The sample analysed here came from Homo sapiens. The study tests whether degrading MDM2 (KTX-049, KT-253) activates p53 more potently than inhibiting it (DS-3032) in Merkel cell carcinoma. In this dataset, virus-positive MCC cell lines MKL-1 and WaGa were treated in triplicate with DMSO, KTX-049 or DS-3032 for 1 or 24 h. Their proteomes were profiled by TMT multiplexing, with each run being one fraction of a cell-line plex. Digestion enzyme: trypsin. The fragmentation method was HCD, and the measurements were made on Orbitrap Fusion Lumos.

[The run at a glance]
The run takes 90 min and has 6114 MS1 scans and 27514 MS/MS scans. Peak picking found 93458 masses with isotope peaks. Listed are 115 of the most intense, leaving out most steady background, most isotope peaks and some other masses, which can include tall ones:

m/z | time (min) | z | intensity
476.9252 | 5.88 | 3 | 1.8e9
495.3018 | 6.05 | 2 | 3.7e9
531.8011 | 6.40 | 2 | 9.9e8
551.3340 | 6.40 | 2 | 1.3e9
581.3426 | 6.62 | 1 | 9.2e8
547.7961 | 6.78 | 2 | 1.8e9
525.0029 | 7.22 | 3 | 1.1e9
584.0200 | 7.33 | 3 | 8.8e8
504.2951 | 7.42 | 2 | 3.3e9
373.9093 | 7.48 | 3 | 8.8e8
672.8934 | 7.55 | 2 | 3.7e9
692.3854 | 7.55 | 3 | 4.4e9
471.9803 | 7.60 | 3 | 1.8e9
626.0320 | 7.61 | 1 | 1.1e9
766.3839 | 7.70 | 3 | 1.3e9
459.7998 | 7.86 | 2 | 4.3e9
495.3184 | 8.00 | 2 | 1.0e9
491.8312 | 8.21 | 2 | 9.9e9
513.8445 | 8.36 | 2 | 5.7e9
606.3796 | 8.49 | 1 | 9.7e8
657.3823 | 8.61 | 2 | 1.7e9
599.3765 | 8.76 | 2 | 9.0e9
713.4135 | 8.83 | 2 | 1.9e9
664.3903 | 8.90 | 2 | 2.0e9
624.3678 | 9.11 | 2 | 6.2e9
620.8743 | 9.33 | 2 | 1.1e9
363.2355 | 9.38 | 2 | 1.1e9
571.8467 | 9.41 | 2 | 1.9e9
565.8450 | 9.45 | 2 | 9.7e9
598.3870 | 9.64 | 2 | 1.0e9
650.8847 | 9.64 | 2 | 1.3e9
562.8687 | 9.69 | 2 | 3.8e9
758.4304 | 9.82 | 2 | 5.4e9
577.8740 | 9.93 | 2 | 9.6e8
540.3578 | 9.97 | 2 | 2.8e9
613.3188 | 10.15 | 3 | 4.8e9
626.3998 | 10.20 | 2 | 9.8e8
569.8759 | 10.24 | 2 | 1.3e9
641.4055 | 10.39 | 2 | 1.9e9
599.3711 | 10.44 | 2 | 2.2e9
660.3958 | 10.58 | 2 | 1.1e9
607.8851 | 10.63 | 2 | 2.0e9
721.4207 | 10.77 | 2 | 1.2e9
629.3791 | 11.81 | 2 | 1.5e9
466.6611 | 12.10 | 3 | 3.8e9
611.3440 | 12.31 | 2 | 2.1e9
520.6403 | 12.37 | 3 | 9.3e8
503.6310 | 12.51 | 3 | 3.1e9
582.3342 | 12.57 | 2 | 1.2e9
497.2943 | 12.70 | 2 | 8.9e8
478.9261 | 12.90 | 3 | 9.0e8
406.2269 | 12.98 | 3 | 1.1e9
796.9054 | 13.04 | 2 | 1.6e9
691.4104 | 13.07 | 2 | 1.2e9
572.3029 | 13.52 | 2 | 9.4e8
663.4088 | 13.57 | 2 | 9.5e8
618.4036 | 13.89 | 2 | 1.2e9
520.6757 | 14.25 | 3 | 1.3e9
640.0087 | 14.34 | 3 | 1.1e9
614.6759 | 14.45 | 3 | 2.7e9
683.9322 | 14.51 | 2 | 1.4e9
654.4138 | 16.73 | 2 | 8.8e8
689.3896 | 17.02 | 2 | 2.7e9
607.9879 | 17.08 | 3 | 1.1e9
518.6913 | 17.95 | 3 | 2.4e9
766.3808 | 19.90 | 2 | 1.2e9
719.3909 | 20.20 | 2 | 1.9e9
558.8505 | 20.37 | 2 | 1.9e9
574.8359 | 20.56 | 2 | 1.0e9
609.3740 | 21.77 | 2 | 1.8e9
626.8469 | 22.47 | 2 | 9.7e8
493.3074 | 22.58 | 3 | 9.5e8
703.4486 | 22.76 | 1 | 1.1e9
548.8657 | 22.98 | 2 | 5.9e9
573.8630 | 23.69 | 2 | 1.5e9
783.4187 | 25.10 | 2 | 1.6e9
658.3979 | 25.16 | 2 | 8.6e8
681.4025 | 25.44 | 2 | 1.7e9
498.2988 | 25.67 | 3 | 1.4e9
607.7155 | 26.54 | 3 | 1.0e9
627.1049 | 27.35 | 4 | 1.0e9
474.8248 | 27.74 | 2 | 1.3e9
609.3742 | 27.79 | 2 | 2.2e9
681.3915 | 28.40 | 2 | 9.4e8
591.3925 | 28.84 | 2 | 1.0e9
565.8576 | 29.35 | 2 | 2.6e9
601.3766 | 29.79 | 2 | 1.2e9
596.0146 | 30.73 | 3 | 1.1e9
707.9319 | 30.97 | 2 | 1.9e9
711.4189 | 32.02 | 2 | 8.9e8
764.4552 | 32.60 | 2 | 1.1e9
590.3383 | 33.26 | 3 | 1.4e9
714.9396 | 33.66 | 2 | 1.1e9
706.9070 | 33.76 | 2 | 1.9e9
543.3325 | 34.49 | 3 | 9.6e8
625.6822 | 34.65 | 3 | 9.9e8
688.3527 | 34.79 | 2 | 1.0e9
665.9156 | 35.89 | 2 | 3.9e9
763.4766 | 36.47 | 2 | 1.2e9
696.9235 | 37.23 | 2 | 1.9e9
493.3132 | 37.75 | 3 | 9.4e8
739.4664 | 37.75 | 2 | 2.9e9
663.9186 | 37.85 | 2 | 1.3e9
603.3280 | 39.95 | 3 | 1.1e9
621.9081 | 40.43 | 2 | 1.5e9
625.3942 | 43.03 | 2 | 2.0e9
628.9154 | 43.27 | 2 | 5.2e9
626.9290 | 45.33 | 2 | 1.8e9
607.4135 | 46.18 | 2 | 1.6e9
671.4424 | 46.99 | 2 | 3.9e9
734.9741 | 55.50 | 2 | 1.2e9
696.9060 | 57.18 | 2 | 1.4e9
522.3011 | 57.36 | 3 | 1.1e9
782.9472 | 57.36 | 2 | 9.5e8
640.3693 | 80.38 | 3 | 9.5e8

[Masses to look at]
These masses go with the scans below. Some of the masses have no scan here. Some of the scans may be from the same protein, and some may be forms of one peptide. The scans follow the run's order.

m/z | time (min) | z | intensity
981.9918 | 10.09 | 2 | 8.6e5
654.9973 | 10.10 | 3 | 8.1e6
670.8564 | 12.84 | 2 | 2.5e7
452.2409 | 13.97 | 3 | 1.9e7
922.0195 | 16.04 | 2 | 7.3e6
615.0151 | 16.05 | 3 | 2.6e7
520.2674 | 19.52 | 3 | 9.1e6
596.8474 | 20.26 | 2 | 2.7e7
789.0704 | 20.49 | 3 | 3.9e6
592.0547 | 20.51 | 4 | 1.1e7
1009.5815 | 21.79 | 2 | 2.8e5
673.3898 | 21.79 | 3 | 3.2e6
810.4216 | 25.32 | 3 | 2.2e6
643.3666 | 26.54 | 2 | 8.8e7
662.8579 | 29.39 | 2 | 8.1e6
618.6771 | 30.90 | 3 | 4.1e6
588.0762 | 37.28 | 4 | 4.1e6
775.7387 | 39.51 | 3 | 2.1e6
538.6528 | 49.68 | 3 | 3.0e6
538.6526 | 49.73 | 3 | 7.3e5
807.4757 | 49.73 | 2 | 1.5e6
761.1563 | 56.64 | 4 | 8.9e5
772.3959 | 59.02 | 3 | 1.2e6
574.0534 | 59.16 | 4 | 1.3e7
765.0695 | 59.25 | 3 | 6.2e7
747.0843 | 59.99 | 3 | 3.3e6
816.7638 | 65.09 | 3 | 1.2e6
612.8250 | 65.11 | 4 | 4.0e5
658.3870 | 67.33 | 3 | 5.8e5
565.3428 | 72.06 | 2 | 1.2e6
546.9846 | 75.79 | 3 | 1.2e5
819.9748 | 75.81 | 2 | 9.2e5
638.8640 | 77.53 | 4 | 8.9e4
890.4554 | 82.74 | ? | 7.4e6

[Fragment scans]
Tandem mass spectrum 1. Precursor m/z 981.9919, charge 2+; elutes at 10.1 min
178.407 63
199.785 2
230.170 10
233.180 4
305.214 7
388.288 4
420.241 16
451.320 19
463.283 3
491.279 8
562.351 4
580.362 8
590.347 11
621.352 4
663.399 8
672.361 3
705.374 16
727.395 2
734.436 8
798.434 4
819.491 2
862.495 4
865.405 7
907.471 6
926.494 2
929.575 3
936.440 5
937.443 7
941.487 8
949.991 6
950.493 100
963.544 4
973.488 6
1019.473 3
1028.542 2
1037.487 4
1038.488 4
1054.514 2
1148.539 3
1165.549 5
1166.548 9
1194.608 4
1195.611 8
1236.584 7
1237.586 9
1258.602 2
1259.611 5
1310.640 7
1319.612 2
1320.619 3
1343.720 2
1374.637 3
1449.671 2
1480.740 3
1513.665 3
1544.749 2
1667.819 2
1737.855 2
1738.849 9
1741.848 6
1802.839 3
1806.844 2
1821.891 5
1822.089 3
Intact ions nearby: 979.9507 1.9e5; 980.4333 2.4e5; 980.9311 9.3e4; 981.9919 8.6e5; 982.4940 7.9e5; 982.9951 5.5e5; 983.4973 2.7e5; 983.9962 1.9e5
Identified fragments: y1 451.320, y2 580.362, y3 727.395, y4 798.434, y5 926.494, y8 1258.602, b1 420.241, b2 491.279, b3 590.347, b4 705.374, b5 865.405, b6 936.440, b7 1037.487, b8 1165.549, b9 1236.584, y3-CH4SO 663.399, y4-CH4SO 734.436, y5-CH4SO 862.495, y6-CH4SO 963.544, y8-CH4SO 1194.608, b7-H2O 1019.473, a2 463.283, a3 562.351, prec-CH4SO^2 949.991, tag ion 305.214, b7 iso1 1038.488, b9 iso1 1237.586
Best hit: [TMTpro]-DAVDC[Carbamidomethyl]ATQAM[Oxidation]EK[TMTpro]
Match confidence: secure, 99%

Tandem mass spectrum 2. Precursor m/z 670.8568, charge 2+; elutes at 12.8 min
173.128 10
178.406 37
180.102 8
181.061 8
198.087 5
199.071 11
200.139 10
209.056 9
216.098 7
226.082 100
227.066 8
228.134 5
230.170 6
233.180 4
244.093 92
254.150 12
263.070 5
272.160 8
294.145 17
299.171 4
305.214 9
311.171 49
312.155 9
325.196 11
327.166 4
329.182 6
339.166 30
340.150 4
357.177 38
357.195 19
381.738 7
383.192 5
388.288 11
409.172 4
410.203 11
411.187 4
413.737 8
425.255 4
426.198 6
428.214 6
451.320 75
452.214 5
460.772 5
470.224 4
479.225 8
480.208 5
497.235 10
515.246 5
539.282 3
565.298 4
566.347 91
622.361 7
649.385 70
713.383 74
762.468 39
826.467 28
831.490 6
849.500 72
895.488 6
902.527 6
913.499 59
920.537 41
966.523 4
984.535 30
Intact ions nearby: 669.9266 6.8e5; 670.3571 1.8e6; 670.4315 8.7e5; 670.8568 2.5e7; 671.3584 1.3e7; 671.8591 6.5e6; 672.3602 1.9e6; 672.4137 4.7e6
Identified fragments: y1 451.320, y2 566.347, y3 713.383, y4 826.467, y4^2 413.737, y5 913.499, y6 984.535, b2 244.093, b3 357.177, b4 428.214, b5 515.246, y3-CH4SO 649.385, y4-CH4SO 762.468, y4-CH4SO^2 381.738, y5-CH4SO 849.500, y5-H2O 895.488, y6-CH4SO 920.537, y6-H2O 966.523, b2-H2O 226.082, b2-NH3 227.066, b3-H2O 339.166, b3-NH3 340.150, b4-H2O 410.203, b4-NH3 411.187, b5-H2O 497.235, a2 216.098, a3 329.182, internal-NI-CO 200.139, internal-NI 228.134, internal-IAS-H2O 254.150, internal-M[Oxidation]D 263.070, internal-IAS 272.160, internal-NIA 299.171, tag ion 305.214
Best hit: ENIASLM[Oxidation]DK[TMTpro]
Match confidence: secure, 99%

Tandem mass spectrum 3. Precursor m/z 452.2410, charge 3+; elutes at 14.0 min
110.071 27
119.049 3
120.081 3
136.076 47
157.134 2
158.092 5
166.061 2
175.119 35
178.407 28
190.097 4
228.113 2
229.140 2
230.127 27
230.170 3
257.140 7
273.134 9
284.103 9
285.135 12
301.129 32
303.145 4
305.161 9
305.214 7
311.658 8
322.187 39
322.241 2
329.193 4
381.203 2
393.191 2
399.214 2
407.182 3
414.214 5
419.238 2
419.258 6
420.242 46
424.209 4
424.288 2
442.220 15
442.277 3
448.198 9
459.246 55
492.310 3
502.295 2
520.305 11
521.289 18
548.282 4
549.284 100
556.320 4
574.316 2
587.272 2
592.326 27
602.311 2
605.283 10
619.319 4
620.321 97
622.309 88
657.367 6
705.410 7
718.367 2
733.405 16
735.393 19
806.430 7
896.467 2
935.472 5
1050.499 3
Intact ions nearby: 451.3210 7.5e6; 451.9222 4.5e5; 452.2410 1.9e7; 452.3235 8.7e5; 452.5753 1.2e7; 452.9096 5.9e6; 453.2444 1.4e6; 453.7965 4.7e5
Identified fragments: y1 175.119, y2 322.187, y3 459.246, y3^2 230.127, y4 622.309, y4^2 311.658, y5 735.393, y6 806.430, y7 935.472, b1 420.242, b2 549.284, b3 620.321, b4 733.405, b5 896.467, y1-NH3 158.092, y2-NH3 305.161, y3-NH3 442.220, y4-NH3 605.283, y4-NH3^2 303.145, y5-NH3 718.367, b3-H2O 602.311, a2 521.289, a3 592.326, a4 705.410, internal-HF-CO 257.140, internal-YH-CO 273.134, internal-HF 285.135, internal-YH 301.129, internal-IYH 414.214, internal-YHF 448.198, immonium H 110.071, immonium F 120.081, immonium Y 136.076, tag ion 305.214
Best hit: [TMTpro]-DEAIYHFR
Match confidence: secure, 99%

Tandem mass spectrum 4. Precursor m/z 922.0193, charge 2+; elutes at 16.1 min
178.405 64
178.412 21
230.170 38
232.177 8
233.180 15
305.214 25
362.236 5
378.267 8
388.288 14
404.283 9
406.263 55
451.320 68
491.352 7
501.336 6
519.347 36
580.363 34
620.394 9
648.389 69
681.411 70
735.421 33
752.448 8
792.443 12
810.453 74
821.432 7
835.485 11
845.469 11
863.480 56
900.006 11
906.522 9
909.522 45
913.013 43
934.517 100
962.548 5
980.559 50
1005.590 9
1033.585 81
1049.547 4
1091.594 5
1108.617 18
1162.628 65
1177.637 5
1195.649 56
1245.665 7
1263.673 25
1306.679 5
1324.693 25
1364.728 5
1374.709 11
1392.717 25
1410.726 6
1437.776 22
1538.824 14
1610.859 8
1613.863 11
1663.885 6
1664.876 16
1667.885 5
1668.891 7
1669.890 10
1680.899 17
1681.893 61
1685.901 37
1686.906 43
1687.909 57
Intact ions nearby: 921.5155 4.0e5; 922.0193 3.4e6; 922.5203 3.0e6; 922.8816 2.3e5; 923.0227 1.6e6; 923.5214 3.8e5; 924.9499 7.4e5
Identified fragments: y1 451.320, y2 580.363, y3 681.411, y4 810.453, y5 909.522, y6 980.559, y7 1108.617, y8 1195.649, y9 1324.693, y10 1437.776, b1 406.263, b2 519.347, b3 648.389, b4 735.421, b5 863.480, b6 934.517, b7 1033.585, b8 1162.628, b9 1263.673, b10 1392.717, y4-H2O 792.443, y6-H2O 962.548, y7-NH3 1091.594, y8-H2O 1177.637, y9-H2O 1306.679, b2-H2O 501.336, b5-H2O 845.469, b9-H2O 1245.665, b10-H2O 1374.709, a1 378.267, a2 491.352, a3 620.394, a5 835.485, a6 906.522, a7 1005.590, a10 1364.728, prec-H2O^2 913.013, tag ion 305.214
Best hit: [TMTpro]-TLESQAVETEK[TMTpro]
Match confidence: secure, 99%

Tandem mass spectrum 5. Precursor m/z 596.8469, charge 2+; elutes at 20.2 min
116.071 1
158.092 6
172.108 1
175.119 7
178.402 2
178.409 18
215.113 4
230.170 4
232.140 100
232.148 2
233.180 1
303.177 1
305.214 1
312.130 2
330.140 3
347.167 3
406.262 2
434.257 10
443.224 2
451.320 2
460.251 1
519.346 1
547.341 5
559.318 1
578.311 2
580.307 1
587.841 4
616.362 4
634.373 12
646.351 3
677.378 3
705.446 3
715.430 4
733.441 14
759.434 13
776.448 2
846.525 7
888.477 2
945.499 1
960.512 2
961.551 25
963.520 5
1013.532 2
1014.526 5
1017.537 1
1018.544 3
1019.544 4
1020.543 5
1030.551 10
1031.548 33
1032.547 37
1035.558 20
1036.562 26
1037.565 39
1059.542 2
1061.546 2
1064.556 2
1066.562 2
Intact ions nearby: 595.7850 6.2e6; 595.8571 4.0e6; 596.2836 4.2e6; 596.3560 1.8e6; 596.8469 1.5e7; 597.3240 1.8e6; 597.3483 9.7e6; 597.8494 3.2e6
Identified fragments: y1 175.119, y2 232.140, y3 347.167, y4 460.251, y5 559.318, y6 646.351, y7 759.434, b1 434.257, b2 547.341, b3 634.373, b4 733.441, b5 846.525, b6 961.551, y1-NH3 158.092, y2-NH3 215.113, y3-NH3 330.140, y4-NH3 443.224, b3-H2O 616.362, b4-H2O 715.430, a1 406.262, a2 519.346, a4 705.446, prec-H2O^2 587.841, tag ion 305.214
Best hit: [TMTpro]-ELSVIDGR
Match confidence: secure, 99%

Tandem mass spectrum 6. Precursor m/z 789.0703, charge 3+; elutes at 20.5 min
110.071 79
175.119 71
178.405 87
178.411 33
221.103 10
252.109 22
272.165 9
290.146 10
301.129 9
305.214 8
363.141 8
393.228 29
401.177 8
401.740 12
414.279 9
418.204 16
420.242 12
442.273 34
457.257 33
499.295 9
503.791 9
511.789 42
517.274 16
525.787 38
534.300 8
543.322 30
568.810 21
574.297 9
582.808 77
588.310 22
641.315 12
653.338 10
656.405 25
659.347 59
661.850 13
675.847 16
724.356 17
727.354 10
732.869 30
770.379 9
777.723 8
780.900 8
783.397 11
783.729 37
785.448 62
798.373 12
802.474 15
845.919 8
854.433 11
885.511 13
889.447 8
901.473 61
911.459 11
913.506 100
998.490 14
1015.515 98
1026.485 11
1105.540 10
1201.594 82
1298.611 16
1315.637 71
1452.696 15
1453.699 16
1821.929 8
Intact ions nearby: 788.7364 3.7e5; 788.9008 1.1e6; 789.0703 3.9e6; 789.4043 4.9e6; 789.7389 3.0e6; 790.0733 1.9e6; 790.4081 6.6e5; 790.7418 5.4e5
Identified fragments: y1 175.119, y2 290.146, y3 418.204, y4 517.274, y5 588.310, y6 659.347, y8 901.473, y9 1015.515, y10 1201.594, y11 1315.637, y12 1452.696, b1 442.273, b2 543.322, b2^2 272.165, b3 656.405, b4 785.448, b4^2 393.228, b5 913.506, b5^2 457.257, b6^2 525.787, b7^2 582.808, b8^2 675.847, b9^2 732.869, b12^2 889.447, y3-NH3 401.177, y7-H2O 770.379, y9-NH3 998.490, y11-NH3 1298.611, b7-NH3^2 574.297, b9-NH3^2 724.356, b10-NH3^2 780.900, a1 414.279, a5 885.511, prec-NH3^3 783.397, internal-HN 252.109, internal-NW 301.129, immonium H 110.071, tag ion 305.214, y12 iso1 1453.699
Best hit: [TMTpro]-HTLEQHNWNIEAAVQDR
Match confidence: secure, 99%

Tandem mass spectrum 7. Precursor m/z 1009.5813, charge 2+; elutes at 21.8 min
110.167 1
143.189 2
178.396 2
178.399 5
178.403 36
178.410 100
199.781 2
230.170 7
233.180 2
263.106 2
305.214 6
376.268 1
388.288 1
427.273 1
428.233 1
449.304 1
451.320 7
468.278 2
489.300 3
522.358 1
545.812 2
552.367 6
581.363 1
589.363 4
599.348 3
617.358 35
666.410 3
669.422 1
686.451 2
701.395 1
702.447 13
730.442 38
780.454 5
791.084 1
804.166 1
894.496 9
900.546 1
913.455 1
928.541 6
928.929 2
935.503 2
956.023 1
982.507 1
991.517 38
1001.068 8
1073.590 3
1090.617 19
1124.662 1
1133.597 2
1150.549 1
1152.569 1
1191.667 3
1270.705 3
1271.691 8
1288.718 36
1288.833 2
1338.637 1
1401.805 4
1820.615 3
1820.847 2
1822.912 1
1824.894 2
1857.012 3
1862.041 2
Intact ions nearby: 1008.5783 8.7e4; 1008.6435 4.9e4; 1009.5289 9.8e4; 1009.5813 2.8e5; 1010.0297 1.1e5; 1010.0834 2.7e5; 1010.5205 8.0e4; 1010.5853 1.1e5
Identified fragments: y1 451.320, y2 552.367, y3 666.410, y4 780.454, y5 894.496, y7 1090.617, y7^2 545.812, y8 1191.667, y9 1288.718, y10 1401.805, b2 489.300, b3 617.358, b4 730.442, b6 928.541, b8 1124.662, y7-NH3 1073.590, y9-H2O 1270.705, y9-NH3 1271.691, b3-H2O 599.348, a3 589.363, a4 702.447, a6 900.546, prec-NH3^2 1001.068, tag ion 305.214
Best hit: [TMTpro]-PSQIPTPVNNNTK[TMTpro]
Match confidence: secure, 99%

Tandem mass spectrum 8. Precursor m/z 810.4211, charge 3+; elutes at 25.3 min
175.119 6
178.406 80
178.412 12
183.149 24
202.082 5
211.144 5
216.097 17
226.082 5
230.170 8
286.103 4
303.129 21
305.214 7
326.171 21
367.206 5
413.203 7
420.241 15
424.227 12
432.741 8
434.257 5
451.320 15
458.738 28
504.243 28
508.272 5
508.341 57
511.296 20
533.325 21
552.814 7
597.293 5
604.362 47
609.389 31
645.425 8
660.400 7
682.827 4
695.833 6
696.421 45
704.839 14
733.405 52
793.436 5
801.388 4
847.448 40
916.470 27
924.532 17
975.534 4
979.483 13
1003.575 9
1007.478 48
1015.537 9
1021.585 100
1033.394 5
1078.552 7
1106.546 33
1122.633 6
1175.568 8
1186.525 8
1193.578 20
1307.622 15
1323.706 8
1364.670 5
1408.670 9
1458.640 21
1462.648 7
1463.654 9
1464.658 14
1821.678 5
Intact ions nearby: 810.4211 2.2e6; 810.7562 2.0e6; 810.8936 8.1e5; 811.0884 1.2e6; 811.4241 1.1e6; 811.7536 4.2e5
Identified fragments: y1 451.320, y2 508.341, y3 609.389, y4 696.421, y6 924.532, y7 1021.585, y7^2 511.296, y8 1122.633, y10 1323.706, b1 420.241, b2 533.325, b3 604.362, b4 733.405, b5 847.448, b6 1007.478, b7 1106.546, b8 1193.578, b9 1307.622, b10 1408.670, y5-H2O 793.436, y7-H2O 1003.575, y8-H2O^2 552.814, b8-H2O 1175.568, a6 979.483, a7 1078.552, internal-PI-CO 183.149, internal-SN 202.082, internal-PI 211.144, internal-NT 216.097, internal-SNT 303.129, internal-PID 326.171, internal-PIDS 413.203, tag ion 305.214
Best hit: [TMTpro]-DLAENC[Carbamidomethyl]VSNTPIDSTGK[TMTpro]
Match confidence: secure, 99%

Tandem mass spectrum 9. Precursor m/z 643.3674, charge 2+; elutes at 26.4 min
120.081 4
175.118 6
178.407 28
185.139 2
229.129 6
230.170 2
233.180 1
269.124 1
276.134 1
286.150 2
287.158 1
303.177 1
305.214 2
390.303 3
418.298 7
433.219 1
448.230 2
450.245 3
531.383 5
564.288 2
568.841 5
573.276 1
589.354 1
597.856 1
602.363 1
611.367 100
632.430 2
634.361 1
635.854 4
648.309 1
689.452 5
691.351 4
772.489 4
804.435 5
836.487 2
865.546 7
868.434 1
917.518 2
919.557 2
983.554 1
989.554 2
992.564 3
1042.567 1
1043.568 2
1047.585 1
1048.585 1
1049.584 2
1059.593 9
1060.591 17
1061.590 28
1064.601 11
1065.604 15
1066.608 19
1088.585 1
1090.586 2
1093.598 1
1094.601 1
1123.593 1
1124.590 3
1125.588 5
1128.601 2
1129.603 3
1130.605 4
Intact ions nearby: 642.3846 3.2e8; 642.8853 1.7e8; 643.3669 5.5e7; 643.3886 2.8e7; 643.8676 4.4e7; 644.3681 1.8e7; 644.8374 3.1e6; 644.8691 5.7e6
Identified fragments: y1 175.118, y2 303.177, y3 450.245, y7 868.434, b1 418.298, b2 531.383, b3 632.430, b4 689.452, b5 836.487, b6 983.554, y2-NH3 286.150, y3-NH3 433.219, y6-CH4SO 691.351, y7-CH4SO 804.435, b5-CH4SO 772.489, b6-CH4SO 919.557, b7-H2O 1093.598, a1 390.303, prec-CH4SO^2 611.367, prec-H2O^2 634.361, immonium F 120.081, tag ion 305.214, b7-H2O iso1 1094.601
Best hit: [TMTpro]-LITGM[Oxidation]FQR
Match confidence: probable, 90%

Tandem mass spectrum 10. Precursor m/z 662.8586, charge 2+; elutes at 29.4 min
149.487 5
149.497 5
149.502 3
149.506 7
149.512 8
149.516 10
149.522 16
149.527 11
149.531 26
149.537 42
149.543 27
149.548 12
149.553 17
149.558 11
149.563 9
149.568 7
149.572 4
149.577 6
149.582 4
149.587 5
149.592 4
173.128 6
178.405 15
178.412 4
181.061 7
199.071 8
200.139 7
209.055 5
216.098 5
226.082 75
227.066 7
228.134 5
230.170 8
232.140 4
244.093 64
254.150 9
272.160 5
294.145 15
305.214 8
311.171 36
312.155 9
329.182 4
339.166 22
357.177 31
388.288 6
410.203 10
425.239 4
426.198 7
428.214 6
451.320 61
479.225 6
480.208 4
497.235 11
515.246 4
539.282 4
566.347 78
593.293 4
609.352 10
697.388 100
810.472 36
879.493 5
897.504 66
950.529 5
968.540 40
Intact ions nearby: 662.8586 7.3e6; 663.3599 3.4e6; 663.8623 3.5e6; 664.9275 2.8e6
Against scan 2, the neutral mass is about 16.00 Da lighter. Shared peaks include that scan's b2, b3, b4, b5, y1 and y2. Shifted by that mass: scan 2's y3 to 697.388, y4 to 810.472, y5 to 897.504, y6 to 968.540.
Identified fragments: y1 451.320, y2 566.347, y3 697.388, y4 810.472, y5 897.504, y6 968.540, b2 244.093, b3 357.177, b4 428.214, b5 515.246, y5-H2O 879.493, y6-H2O 950.529, b2-H2O 226.082, b2-NH3 227.066, b3-H2O 339.166, b4-H2O 410.203, b5-H2O 497.235, a2 216.098, a3 329.182, internal-NI-CO 200.139, internal-NI 228.134, internal-IAS-H2O 254.150, internal-IAS 272.160, tag ion 305.214
Best hit: ENIASLMDK[TMTpro]
Match confidence: secure, 99%

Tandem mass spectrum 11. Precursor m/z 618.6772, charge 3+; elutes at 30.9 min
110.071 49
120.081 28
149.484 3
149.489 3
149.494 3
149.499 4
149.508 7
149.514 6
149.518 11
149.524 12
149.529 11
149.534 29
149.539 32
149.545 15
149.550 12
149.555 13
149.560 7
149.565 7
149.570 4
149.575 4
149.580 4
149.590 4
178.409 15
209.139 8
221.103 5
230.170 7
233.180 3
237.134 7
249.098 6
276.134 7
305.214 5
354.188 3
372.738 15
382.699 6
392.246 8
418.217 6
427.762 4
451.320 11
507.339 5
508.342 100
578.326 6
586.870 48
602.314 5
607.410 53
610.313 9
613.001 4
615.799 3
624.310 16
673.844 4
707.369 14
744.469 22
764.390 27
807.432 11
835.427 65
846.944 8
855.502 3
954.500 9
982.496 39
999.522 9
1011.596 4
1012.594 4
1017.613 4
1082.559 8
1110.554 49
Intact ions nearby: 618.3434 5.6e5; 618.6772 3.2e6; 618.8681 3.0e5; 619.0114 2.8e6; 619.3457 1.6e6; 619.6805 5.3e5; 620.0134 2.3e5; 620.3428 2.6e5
Identified fragments: y1 451.320, y2 508.342, y3 607.410, y4 744.469, y4^2 372.738, b1 392.246, b2 578.326, b3 707.369, b4 764.390, b5 835.427, b6 982.496, b7 1110.554, b8^2 624.310, b9^2 673.844, y5-NH3 855.502, b8-NH3^2 615.799, a5 807.432, a6 954.500, a7 1082.559, prec-NH3^3 613.001, internal-HV-CO 209.139, internal-HV 237.134, internal-FQ 276.134, immonium H 110.071, immonium F 120.081, tag ion 305.214
Best hit: [TMTpro]-SWEGAFQHVGK[TMTpro]
Match confidence: secure, 99%

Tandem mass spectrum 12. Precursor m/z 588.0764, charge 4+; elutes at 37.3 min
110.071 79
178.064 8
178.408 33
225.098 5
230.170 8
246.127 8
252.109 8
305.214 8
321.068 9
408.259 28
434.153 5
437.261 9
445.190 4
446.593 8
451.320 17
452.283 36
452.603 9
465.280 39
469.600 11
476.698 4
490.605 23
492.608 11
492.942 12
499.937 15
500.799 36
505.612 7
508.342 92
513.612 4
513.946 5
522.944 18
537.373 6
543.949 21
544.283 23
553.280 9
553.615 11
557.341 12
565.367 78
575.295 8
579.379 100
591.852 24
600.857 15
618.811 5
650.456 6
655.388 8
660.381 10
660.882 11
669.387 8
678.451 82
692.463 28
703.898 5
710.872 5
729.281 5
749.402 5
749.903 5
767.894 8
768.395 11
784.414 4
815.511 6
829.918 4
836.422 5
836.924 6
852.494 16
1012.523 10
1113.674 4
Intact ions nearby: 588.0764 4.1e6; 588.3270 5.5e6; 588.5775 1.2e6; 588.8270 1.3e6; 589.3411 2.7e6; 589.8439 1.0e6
Identified fragments: y1 451.320, y2 508.342, y3 579.379, y4 692.463, y5 852.494, y6 1012.523, y7^2 575.295, y8^2 618.811, y10^2 710.872, y11^2 767.894, y12^2 836.422, b1 452.283, b2 565.367, b3 678.451, b4 815.511, b4^2 408.259, b5^2 465.280, b6^2 500.799, b7 1113.674, b7^2 557.341, b8^2 600.857, b9^2 669.387, b9^3 446.593, b10^2 749.402, b10^3 499.937, b11^3 553.280, b8-H2O^2 591.852, b9-H2O^2 660.381, a2 537.373, a3 650.456, internal-SH 225.098, internal-HN 252.109, internal-C[Carbamidomethyl]C[Carbamidomethyl] 321.068, internal-C[Carbamidomethyl]C[Carbamidomethyl]L 434.153, immonium H 110.071, tag ion 305.214, b11^3 iso1 553.615, b9-H2O^2 iso1 660.882, b10^2 iso1 749.903, y11^2 iso1 768.395, y12^2 iso1 836.924
Best hit: [TMTpro]-FIIHNALSHC[Carbamidomethyl]C[Carbamidomethyl]LAGK[TMTpro]
Match confidence: secure, 99%

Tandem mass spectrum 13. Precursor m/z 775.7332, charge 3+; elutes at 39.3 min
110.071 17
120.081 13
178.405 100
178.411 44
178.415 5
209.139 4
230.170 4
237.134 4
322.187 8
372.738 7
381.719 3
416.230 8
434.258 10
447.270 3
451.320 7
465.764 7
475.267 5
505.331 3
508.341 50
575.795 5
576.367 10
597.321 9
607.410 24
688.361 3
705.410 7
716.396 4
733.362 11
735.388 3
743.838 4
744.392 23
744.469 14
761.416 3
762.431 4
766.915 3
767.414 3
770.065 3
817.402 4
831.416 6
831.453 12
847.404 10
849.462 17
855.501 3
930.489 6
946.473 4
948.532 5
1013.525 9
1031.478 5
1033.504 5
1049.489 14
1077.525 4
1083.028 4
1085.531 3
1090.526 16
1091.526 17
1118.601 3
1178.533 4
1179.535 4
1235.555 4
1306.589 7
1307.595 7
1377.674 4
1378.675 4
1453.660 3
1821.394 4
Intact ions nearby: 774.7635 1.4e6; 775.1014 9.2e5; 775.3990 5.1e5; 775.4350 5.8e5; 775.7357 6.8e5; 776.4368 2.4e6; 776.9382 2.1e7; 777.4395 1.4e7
Relative to scan 11, the neutral mass is about 471.17 Da heavier. Recurring here: scan 11's y1, y2, y3, y4 and y4^2. Shifted by that mass: scan 11's b2 to 1049.489 (b5 here), b3 to 1178.533 (b6 here), b4 to 1235.555 (b7 here), b5 to 1306.589 (b8 here), b6 to 1453.660 (b9 here).
Identified fragments: y1 451.320, y2 508.341, y3 607.410, y4 744.469, y4^2 372.738, y13^2 946.473, b1 434.258, b2 597.321, b3 744.392, b4 831.416, b5 1049.489, b6 1178.533, b7 1235.555, b8 1306.589, b9 1453.660, y5-NH3 855.501, b5-H2O 1031.478, a3 716.396, immonium H 110.071, immonium F 120.081, b6 iso1 1179.535, b8 iso1 1307.595
Best hit: [TMTpro]-EYFSW[Dioxidation]EGAFQHVGK[TMTpro]
Match confidence: probable, 90%

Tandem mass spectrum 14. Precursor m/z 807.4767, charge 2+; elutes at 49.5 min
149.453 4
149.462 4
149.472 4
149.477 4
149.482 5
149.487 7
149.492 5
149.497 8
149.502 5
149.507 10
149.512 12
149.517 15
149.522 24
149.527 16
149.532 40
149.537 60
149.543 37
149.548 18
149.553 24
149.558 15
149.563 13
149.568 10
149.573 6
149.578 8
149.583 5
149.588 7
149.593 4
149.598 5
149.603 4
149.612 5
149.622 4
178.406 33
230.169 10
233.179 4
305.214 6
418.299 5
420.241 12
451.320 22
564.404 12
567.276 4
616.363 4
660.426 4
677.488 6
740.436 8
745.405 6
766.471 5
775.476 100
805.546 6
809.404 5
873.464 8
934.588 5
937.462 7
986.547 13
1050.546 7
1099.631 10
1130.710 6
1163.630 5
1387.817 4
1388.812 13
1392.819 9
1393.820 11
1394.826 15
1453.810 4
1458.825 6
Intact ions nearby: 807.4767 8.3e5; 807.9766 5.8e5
Identified fragments: y1 451.320, y2 564.404, y3 677.488, y4 805.546, y5 934.588, b1 420.241, b2 567.276, b4 809.404, b5 937.462, b6 1050.546, b7 1163.630, y7-CH4SO 1130.710, b3-CH4SO 616.363, b4-CH4SO 745.405, b5-CH4SO 873.464, b6-CH4SO 986.547, b7-CH4SO 1099.631, prec-CH4SO^2 775.476, tag ion 305.214
Best hit: [TMTpro]-DM[Oxidation]LEQLLK[TMTpro]
Match confidence: probable, 90%

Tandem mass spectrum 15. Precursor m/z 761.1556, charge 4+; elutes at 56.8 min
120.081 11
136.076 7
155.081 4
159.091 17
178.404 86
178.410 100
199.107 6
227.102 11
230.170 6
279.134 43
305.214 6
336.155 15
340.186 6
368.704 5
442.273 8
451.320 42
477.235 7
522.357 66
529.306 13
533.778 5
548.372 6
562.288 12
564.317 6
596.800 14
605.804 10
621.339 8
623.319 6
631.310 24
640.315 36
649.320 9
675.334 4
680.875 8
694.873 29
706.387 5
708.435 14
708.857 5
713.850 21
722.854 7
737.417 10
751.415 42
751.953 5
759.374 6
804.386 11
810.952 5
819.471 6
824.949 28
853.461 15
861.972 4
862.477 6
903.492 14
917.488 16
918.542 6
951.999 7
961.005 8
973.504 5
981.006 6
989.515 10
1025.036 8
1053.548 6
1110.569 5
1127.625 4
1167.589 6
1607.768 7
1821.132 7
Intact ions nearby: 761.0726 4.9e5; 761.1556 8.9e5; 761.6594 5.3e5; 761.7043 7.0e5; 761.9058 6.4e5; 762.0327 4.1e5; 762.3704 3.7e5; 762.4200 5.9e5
Identified fragments: y1 451.320, y2 522.357, y3 708.435, b7 1127.625, b7^2 564.317, b8^2 621.339, b9^2 694.873, b10^2 751.415, b11^2 824.949, b12^2 853.461, b13^2 917.488, b14^2 961.005, b15^2 989.515, b16^2 1025.036, b17^2 1053.548, b18^2 1110.569, b19^2 1167.589, b14-H2O^2 951.999, b15-NH3^2 981.006, immonium F 120.081, immonium W 159.091, tag ion 305.214
Best hit: [TMTpro]-GHLFRPDNFIFGQSGAGNNWAK[TMTpro]
Match confidence: secure, 98%

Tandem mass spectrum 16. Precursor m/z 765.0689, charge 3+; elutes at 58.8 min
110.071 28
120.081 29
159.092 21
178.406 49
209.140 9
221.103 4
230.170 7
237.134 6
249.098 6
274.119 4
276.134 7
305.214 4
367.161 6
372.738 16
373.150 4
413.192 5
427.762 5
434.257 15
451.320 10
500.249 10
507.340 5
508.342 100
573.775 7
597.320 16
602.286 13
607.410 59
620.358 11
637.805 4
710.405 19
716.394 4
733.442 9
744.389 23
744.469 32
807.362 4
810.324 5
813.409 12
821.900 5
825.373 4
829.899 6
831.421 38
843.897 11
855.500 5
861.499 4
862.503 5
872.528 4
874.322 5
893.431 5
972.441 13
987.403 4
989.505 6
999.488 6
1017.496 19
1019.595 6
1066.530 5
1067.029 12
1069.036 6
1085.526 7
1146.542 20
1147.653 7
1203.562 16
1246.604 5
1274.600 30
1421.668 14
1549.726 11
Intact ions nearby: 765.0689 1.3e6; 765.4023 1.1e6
Compared with scan 13, this peptide measures about 31.99 Da lighter. The peaks in common include that scan's b2, b3, b4, y1, y2, y3, y4 and y4^2. Moved by the same mass: that scan's b5 to 1017.496, b6 to 1146.542, b7 to 1203.562, b8 to 1274.600, b9 to 1421.668.
Identified fragments: y1 451.320, y2 508.342, y3 607.410, y4 744.469, y4^2 372.738, y5 872.528, y6 1019.595, y8 1147.653, b1 434.257, b2 597.320, b3 744.389, b4 831.421, b5 1017.496, b6 1146.542, b7 1203.562, b8 1274.600, b9 1421.668, b10 1549.726, b11^2 843.897, b12^2 893.431, y5-NH3 855.500, b4-H2O 813.409, b5-H2O 999.488, a3 716.394, a5 989.505, a8 1246.604, internal-HV-CO 209.140, internal-HV 237.134, internal-SW 274.119, internal-FQ 276.134, internal-WEG 373.150, internal-FQH 413.192, immonium H 110.071, immonium F 120.081, immonium W 159.092, tag ion 305.214
Best hit: [TMTpro]-EYFSWEGAFQHVGK[TMTpro]
Match confidence: secure, 99%

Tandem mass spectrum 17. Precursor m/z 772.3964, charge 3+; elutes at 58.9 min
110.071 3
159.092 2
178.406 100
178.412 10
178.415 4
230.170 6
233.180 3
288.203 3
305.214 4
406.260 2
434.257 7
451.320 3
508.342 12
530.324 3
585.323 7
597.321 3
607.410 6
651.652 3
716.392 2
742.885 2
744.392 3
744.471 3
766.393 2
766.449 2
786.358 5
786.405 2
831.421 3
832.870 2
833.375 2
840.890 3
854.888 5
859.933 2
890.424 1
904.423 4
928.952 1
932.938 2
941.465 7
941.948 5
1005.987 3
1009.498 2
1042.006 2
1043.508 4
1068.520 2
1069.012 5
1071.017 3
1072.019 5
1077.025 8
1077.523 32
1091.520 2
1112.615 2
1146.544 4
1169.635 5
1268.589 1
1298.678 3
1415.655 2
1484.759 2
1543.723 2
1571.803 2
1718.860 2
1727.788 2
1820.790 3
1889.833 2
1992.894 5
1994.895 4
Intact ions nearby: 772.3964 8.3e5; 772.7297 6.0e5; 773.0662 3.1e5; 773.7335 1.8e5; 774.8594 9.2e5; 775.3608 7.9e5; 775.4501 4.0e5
Identified fragments: -
Best hit: not identified

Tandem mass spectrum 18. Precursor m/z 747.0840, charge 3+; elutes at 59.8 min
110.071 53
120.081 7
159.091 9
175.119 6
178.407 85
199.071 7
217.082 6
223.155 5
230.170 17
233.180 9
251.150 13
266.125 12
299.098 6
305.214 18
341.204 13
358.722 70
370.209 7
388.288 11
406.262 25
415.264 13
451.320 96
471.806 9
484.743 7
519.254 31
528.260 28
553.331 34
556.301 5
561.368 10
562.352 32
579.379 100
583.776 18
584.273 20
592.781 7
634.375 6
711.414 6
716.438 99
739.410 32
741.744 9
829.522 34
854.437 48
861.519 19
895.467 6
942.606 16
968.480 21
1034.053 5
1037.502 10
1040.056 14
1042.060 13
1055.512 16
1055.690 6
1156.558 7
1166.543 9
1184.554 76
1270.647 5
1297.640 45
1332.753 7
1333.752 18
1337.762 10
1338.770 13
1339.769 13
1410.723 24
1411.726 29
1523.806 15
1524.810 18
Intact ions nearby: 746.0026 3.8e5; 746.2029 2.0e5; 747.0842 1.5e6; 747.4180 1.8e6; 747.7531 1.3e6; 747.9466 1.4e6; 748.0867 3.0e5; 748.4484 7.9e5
Identified fragments: y1 451.320, y2 579.379, y3 716.438, y3^2 358.722, y4 829.522, y4^2 415.264, y5 942.606, y5^2 471.806, y6 1055.690, b1 406.262, b2 553.331, b3 739.410, b4 854.437, b5 968.480, b6 1055.512, b7 1184.554, b8 1297.640, b9 1410.723, b10 1523.806, y2-H2O 561.368, y2-NH3 562.352, b6-H2O 1037.502, b7-H2O 1166.543, a3 711.414, a7 1156.558, internal-SE-H2O 199.071, internal-SE 217.082, internal-LH-CO 223.155, internal-LH 251.150, internal-HQ 266.125, immonium H 110.071, immonium F 120.081, immonium W 159.091, tag ion 305.214, b9 iso1 1411.726, b10 iso1 1524.810
Best hit: [TMTpro]-TFWDNSELLLHQK[TMTpro]
Match confidence: secure, 99%

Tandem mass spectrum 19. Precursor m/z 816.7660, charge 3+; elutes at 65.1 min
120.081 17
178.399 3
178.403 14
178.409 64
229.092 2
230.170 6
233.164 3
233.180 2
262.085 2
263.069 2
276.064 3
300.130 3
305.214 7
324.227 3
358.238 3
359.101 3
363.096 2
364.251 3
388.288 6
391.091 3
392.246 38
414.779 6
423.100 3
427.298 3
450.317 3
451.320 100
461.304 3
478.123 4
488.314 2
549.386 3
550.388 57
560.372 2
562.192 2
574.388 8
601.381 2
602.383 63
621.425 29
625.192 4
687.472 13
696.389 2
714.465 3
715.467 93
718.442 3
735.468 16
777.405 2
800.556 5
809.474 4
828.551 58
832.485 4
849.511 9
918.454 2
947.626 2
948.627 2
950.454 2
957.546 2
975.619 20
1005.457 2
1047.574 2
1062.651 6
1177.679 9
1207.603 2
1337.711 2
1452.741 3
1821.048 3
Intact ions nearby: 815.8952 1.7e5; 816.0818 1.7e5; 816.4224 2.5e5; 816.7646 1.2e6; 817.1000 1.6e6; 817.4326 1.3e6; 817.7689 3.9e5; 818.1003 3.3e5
Identified fragments: y1 451.320, y2 550.388, y3 621.425, y4 735.468, y5 849.511, b1 392.246, b3 602.383, b4 715.467, b5 828.551, b6 975.619, b7 1062.651, b8 1177.679, b9 1337.711, b10 1452.741, y4-NH3 718.442, y5-NH3 832.485, y7-CH4SO 1047.574, y8-CH4SO 1207.603, a1 364.251, a2 461.304, a3 574.388, a4 687.472, a5 800.556, a6 947.626, internal-NN 229.092, internal-M[Oxidation]N 262.085, internal-DM[Oxidation] 263.069, internal-DC[Carbamidomethyl] 276.064, internal-NNA 300.130, internal-PLI 324.227, internal-SDC[Carbamidomethyl] 363.096, internal-DC[Carbamidomethyl]D 391.091, internal-C[Carbamidomethyl]DM[Oxidation] 423.100, internal-SDC[Carbamidomethyl]D 478.123, immonium F 120.081, tag ion 305.214, a6 iso1 948.627
Best hit: [TMTpro]-SPLIIFSDC[Carbamidomethyl]DM[Oxidation]NNAVK[TMTpro]
Match confidence: secure, 99%

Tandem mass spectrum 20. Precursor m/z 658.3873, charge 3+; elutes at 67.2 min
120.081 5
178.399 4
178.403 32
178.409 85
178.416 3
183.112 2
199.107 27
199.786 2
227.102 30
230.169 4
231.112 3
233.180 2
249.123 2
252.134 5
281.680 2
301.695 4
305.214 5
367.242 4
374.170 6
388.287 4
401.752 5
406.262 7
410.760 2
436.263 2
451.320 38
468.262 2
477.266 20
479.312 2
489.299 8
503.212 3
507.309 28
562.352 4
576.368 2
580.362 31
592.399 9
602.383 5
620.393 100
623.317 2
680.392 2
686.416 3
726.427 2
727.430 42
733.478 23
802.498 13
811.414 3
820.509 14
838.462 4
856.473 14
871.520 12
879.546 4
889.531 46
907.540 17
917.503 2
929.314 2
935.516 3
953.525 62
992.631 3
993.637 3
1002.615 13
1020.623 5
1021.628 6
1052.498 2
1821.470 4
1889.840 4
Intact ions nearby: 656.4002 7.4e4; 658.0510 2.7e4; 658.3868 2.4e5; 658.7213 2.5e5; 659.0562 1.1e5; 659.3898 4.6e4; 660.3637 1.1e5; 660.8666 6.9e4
Identified fragments: y1 451.320, y2 580.362, y3 727.430, y4 856.473, y5 953.525, y5^2 477.266, b1 406.262, b2 507.309, b3 620.393, b4 733.478, b5 820.509, b6 907.540, b7 1020.623, y2-H2O 562.352, y2-H2O^2 281.680, y4-H2O 838.462, y5-H2O 935.516, y5-H2O^2 468.262, b2-H2O 489.299, b3-H2O 602.383, b5-H2O 802.498, b6-H2O 889.531, b7-H2O 1002.615, a2 479.312, a3 592.399, a6 879.546, a7 992.631, internal-PE-CO 199.107, internal-PE 227.102, internal-PEF 374.170, internal-PEFE 503.212, immonium F 120.081, tag ion 305.214, a7 iso1 993.637, b7 iso1 1021.628
Best hit: [TMTpro]-TTIISSLPEFEK[TMTpro]
Match confidence: secure, 99%

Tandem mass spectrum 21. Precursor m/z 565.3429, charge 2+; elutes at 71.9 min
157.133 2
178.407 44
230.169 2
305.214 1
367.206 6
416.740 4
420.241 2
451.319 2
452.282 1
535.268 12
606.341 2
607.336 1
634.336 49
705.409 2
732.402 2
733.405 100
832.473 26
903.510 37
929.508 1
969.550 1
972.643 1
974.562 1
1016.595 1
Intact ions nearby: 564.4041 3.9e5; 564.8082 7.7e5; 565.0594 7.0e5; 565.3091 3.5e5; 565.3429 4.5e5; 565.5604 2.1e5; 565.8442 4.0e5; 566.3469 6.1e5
Identified fragments: -
Best hit: not identified

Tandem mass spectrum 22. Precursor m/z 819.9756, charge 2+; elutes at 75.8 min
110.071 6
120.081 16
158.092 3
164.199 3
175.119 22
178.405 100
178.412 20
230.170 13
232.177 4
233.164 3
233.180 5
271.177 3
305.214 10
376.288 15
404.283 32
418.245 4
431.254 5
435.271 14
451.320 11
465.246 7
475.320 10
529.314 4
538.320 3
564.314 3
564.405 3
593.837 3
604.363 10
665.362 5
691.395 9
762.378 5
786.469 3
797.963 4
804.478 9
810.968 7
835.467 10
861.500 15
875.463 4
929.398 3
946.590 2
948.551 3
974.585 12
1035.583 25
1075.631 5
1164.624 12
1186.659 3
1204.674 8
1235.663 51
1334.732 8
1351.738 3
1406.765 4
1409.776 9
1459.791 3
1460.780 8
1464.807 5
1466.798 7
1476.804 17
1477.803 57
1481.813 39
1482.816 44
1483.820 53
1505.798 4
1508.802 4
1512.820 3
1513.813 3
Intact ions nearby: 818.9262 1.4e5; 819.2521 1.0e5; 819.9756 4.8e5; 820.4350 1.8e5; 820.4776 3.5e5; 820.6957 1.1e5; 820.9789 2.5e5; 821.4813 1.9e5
Identified fragments: y1 175.119, y3 435.271, y4 564.314, y5 665.362, y7 835.467, y8 948.551, y9 1035.583, y10 1164.624, y11 1235.663, b1 404.283, b2 475.320, b3 604.363, b4 691.395, b5 804.478, b6 861.500, b7 974.585, b8 1075.631, b9 1204.674, b10 1351.738, y1-NH3 158.092, y2-NH3 271.177, b5-H2O 786.469, b9-H2O 1186.659, a1 376.288, a7 946.590, prec-H2O^2 810.968, immonium F 120.081, tag ion 305.214
Best hit: [TMTpro]-VAESLGITEFLR
Match confidence: secure, 99%

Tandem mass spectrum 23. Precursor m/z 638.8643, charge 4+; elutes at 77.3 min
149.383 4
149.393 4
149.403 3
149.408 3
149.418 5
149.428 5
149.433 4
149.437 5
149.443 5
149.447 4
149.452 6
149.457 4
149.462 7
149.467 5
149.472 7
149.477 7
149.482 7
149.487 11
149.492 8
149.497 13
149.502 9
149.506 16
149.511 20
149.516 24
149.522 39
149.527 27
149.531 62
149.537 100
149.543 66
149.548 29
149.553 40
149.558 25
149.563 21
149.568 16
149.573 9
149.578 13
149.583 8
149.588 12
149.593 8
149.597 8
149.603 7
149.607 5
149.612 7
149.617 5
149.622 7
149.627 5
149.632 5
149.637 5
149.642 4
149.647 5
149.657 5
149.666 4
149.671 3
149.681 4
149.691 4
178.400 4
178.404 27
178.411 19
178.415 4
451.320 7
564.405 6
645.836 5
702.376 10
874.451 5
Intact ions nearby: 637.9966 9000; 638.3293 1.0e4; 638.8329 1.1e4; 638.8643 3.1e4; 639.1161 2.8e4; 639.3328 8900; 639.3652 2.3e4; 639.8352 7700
Identified fragments: y1 451.320, y2 564.405, b9^2 645.836, b10^2 702.376, b13^2 874.451
Best hit: [TMTpro]-ESGDREALQLWSALQLK[TMTpro]
Match confidence: probable, 90%

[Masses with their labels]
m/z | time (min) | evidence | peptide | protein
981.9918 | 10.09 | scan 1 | [TMTpro]-DAVDC[Carbamidomethyl]ATQAM[Oxidation]EK[TMTpro] | DYNLL2
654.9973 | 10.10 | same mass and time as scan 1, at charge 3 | [TMTpro]-DAVDC[Carbamidomethyl]ATQAM[Oxidation]EK[TMTpro] | DYNLL2
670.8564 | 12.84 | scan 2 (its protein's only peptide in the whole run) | ENIASLM[Oxidation]DK[TMTpro] | VRK1 (rests on one peptide)
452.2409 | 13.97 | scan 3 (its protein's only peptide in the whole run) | [TMTpro]-DEAIYHFR | NDUFAF1 (rests on one peptide)
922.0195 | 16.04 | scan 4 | [TMTpro]-TLESQAVETEK[TMTpro] | NLE1
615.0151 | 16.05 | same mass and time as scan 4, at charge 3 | [TMTpro]-TLESQAVETEK[TMTpro] | NLE1
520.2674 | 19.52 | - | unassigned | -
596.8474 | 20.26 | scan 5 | [TMTpro]-ELSVIDGR | DAAM1 (or a close relative)
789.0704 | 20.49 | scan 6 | [TMTpro]-HTLEQHNWNIEAAVQDR | FAF2
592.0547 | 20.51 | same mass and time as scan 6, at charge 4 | [TMTpro]-HTLEQHNWNIEAAVQDR | FAF2
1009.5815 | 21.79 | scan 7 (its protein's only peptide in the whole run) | [TMTpro]-PSQIPTPVNNNTK[TMTpro] | APC (rests on one peptide)
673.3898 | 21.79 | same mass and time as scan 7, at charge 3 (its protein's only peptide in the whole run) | [TMTpro]-PSQIPTPVNNNTK[TMTpro] | APC (rests on one peptide)
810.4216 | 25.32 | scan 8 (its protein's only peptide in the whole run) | [TMTpro]-DLAENC[Carbamidomethyl]VSNTPIDSTGK[TMTpro] | SIPA1L3 (rests on one peptide)
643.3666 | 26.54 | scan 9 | [TMTpro]-LITGM[Oxidation]FQR | EEF1G
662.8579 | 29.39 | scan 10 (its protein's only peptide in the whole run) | ENIASLMDK[TMTpro] | VRK1 (rests on one peptide)
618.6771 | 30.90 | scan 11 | [TMTpro]-SWEGAFQHVGK[TMTpro] | EEF1G
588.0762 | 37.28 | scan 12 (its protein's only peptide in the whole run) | [TMTpro]-FIIHNALSHC[Carbamidomethyl]C[Carbamidomethyl]LAGK[TMTpro] | CAMSAP3 (rests on one peptide)
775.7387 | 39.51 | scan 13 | [TMTpro]-EYFSW[Dioxidation]EGAFQHVGK[TMTpro] | EEF1G
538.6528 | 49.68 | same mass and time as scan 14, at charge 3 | [TMTpro]-DM[Oxidation]LEQLLK[TMTpro] | DAAM1 (or a close relative)
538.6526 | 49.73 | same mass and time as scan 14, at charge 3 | [TMTpro]-DM[Oxidation]LEQLLK[TMTpro] | DAAM1 (or a close relative)
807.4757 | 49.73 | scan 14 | [TMTpro]-DM[Oxidation]LEQLLK[TMTpro] | DAAM1 (or a close relative)
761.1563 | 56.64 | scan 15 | [TMTpro]-GHLFRPDNFIFGQSGAGNNWAK[TMTpro] | TUBB3
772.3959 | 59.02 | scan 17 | unassigned | -
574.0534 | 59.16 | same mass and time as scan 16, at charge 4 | [TMTpro]-EYFSWEGAFQHVGK[TMTpro] | EEF1G
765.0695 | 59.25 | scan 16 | [TMTpro]-EYFSWEGAFQHVGK[TMTpro] | EEF1G
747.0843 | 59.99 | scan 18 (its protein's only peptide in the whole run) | [TMTpro]-TFWDNSELLLHQK[TMTpro] | ZFP3 (rests on one peptide)
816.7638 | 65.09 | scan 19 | [TMTpro]-SPLIIFSDC[Carbamidomethyl]DM[Oxidation]NNAVK[TMTpro] | ALDH9A1
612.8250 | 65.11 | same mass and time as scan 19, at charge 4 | [TMTpro]-SPLIIFSDC[Carbamidomethyl]DM[Oxidation]NNAVK[TMTpro] | ALDH9A1
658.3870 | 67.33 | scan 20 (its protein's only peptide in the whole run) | [TMTpro]-TTIISSLPEFEK[TMTpro] | TMEM131 (rests on one peptide)
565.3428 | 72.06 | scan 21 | unassigned | -
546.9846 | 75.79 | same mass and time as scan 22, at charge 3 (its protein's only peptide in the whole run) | [TMTpro]-VAESLGITEFLR | ZNF839 (rests on one peptide)
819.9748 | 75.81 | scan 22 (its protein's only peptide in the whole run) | [TMTpro]-VAESLGITEFLR | ZNF839 (rests on one peptide)
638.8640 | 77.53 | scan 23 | [TMTpro]-ESGDREALQLWSALQLK[TMTpro] | FN3KRP
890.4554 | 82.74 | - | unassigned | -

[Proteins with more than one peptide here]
- Scans 5 and 14: 2 peptides of Disheveled-associated activator of morphogenesis 1 (DAAM1, Q9Y4D1). These scans cover residues 684-691 and 726-733 of its 1078 residues. Each could also come from a close relative.
- Scans 9, 11, 13 and 16: 3 peptides of Elongation factor 1-gamma (EEF1G, P26641). These scans cover residues 341-348 and 415-428 of its 437 residues.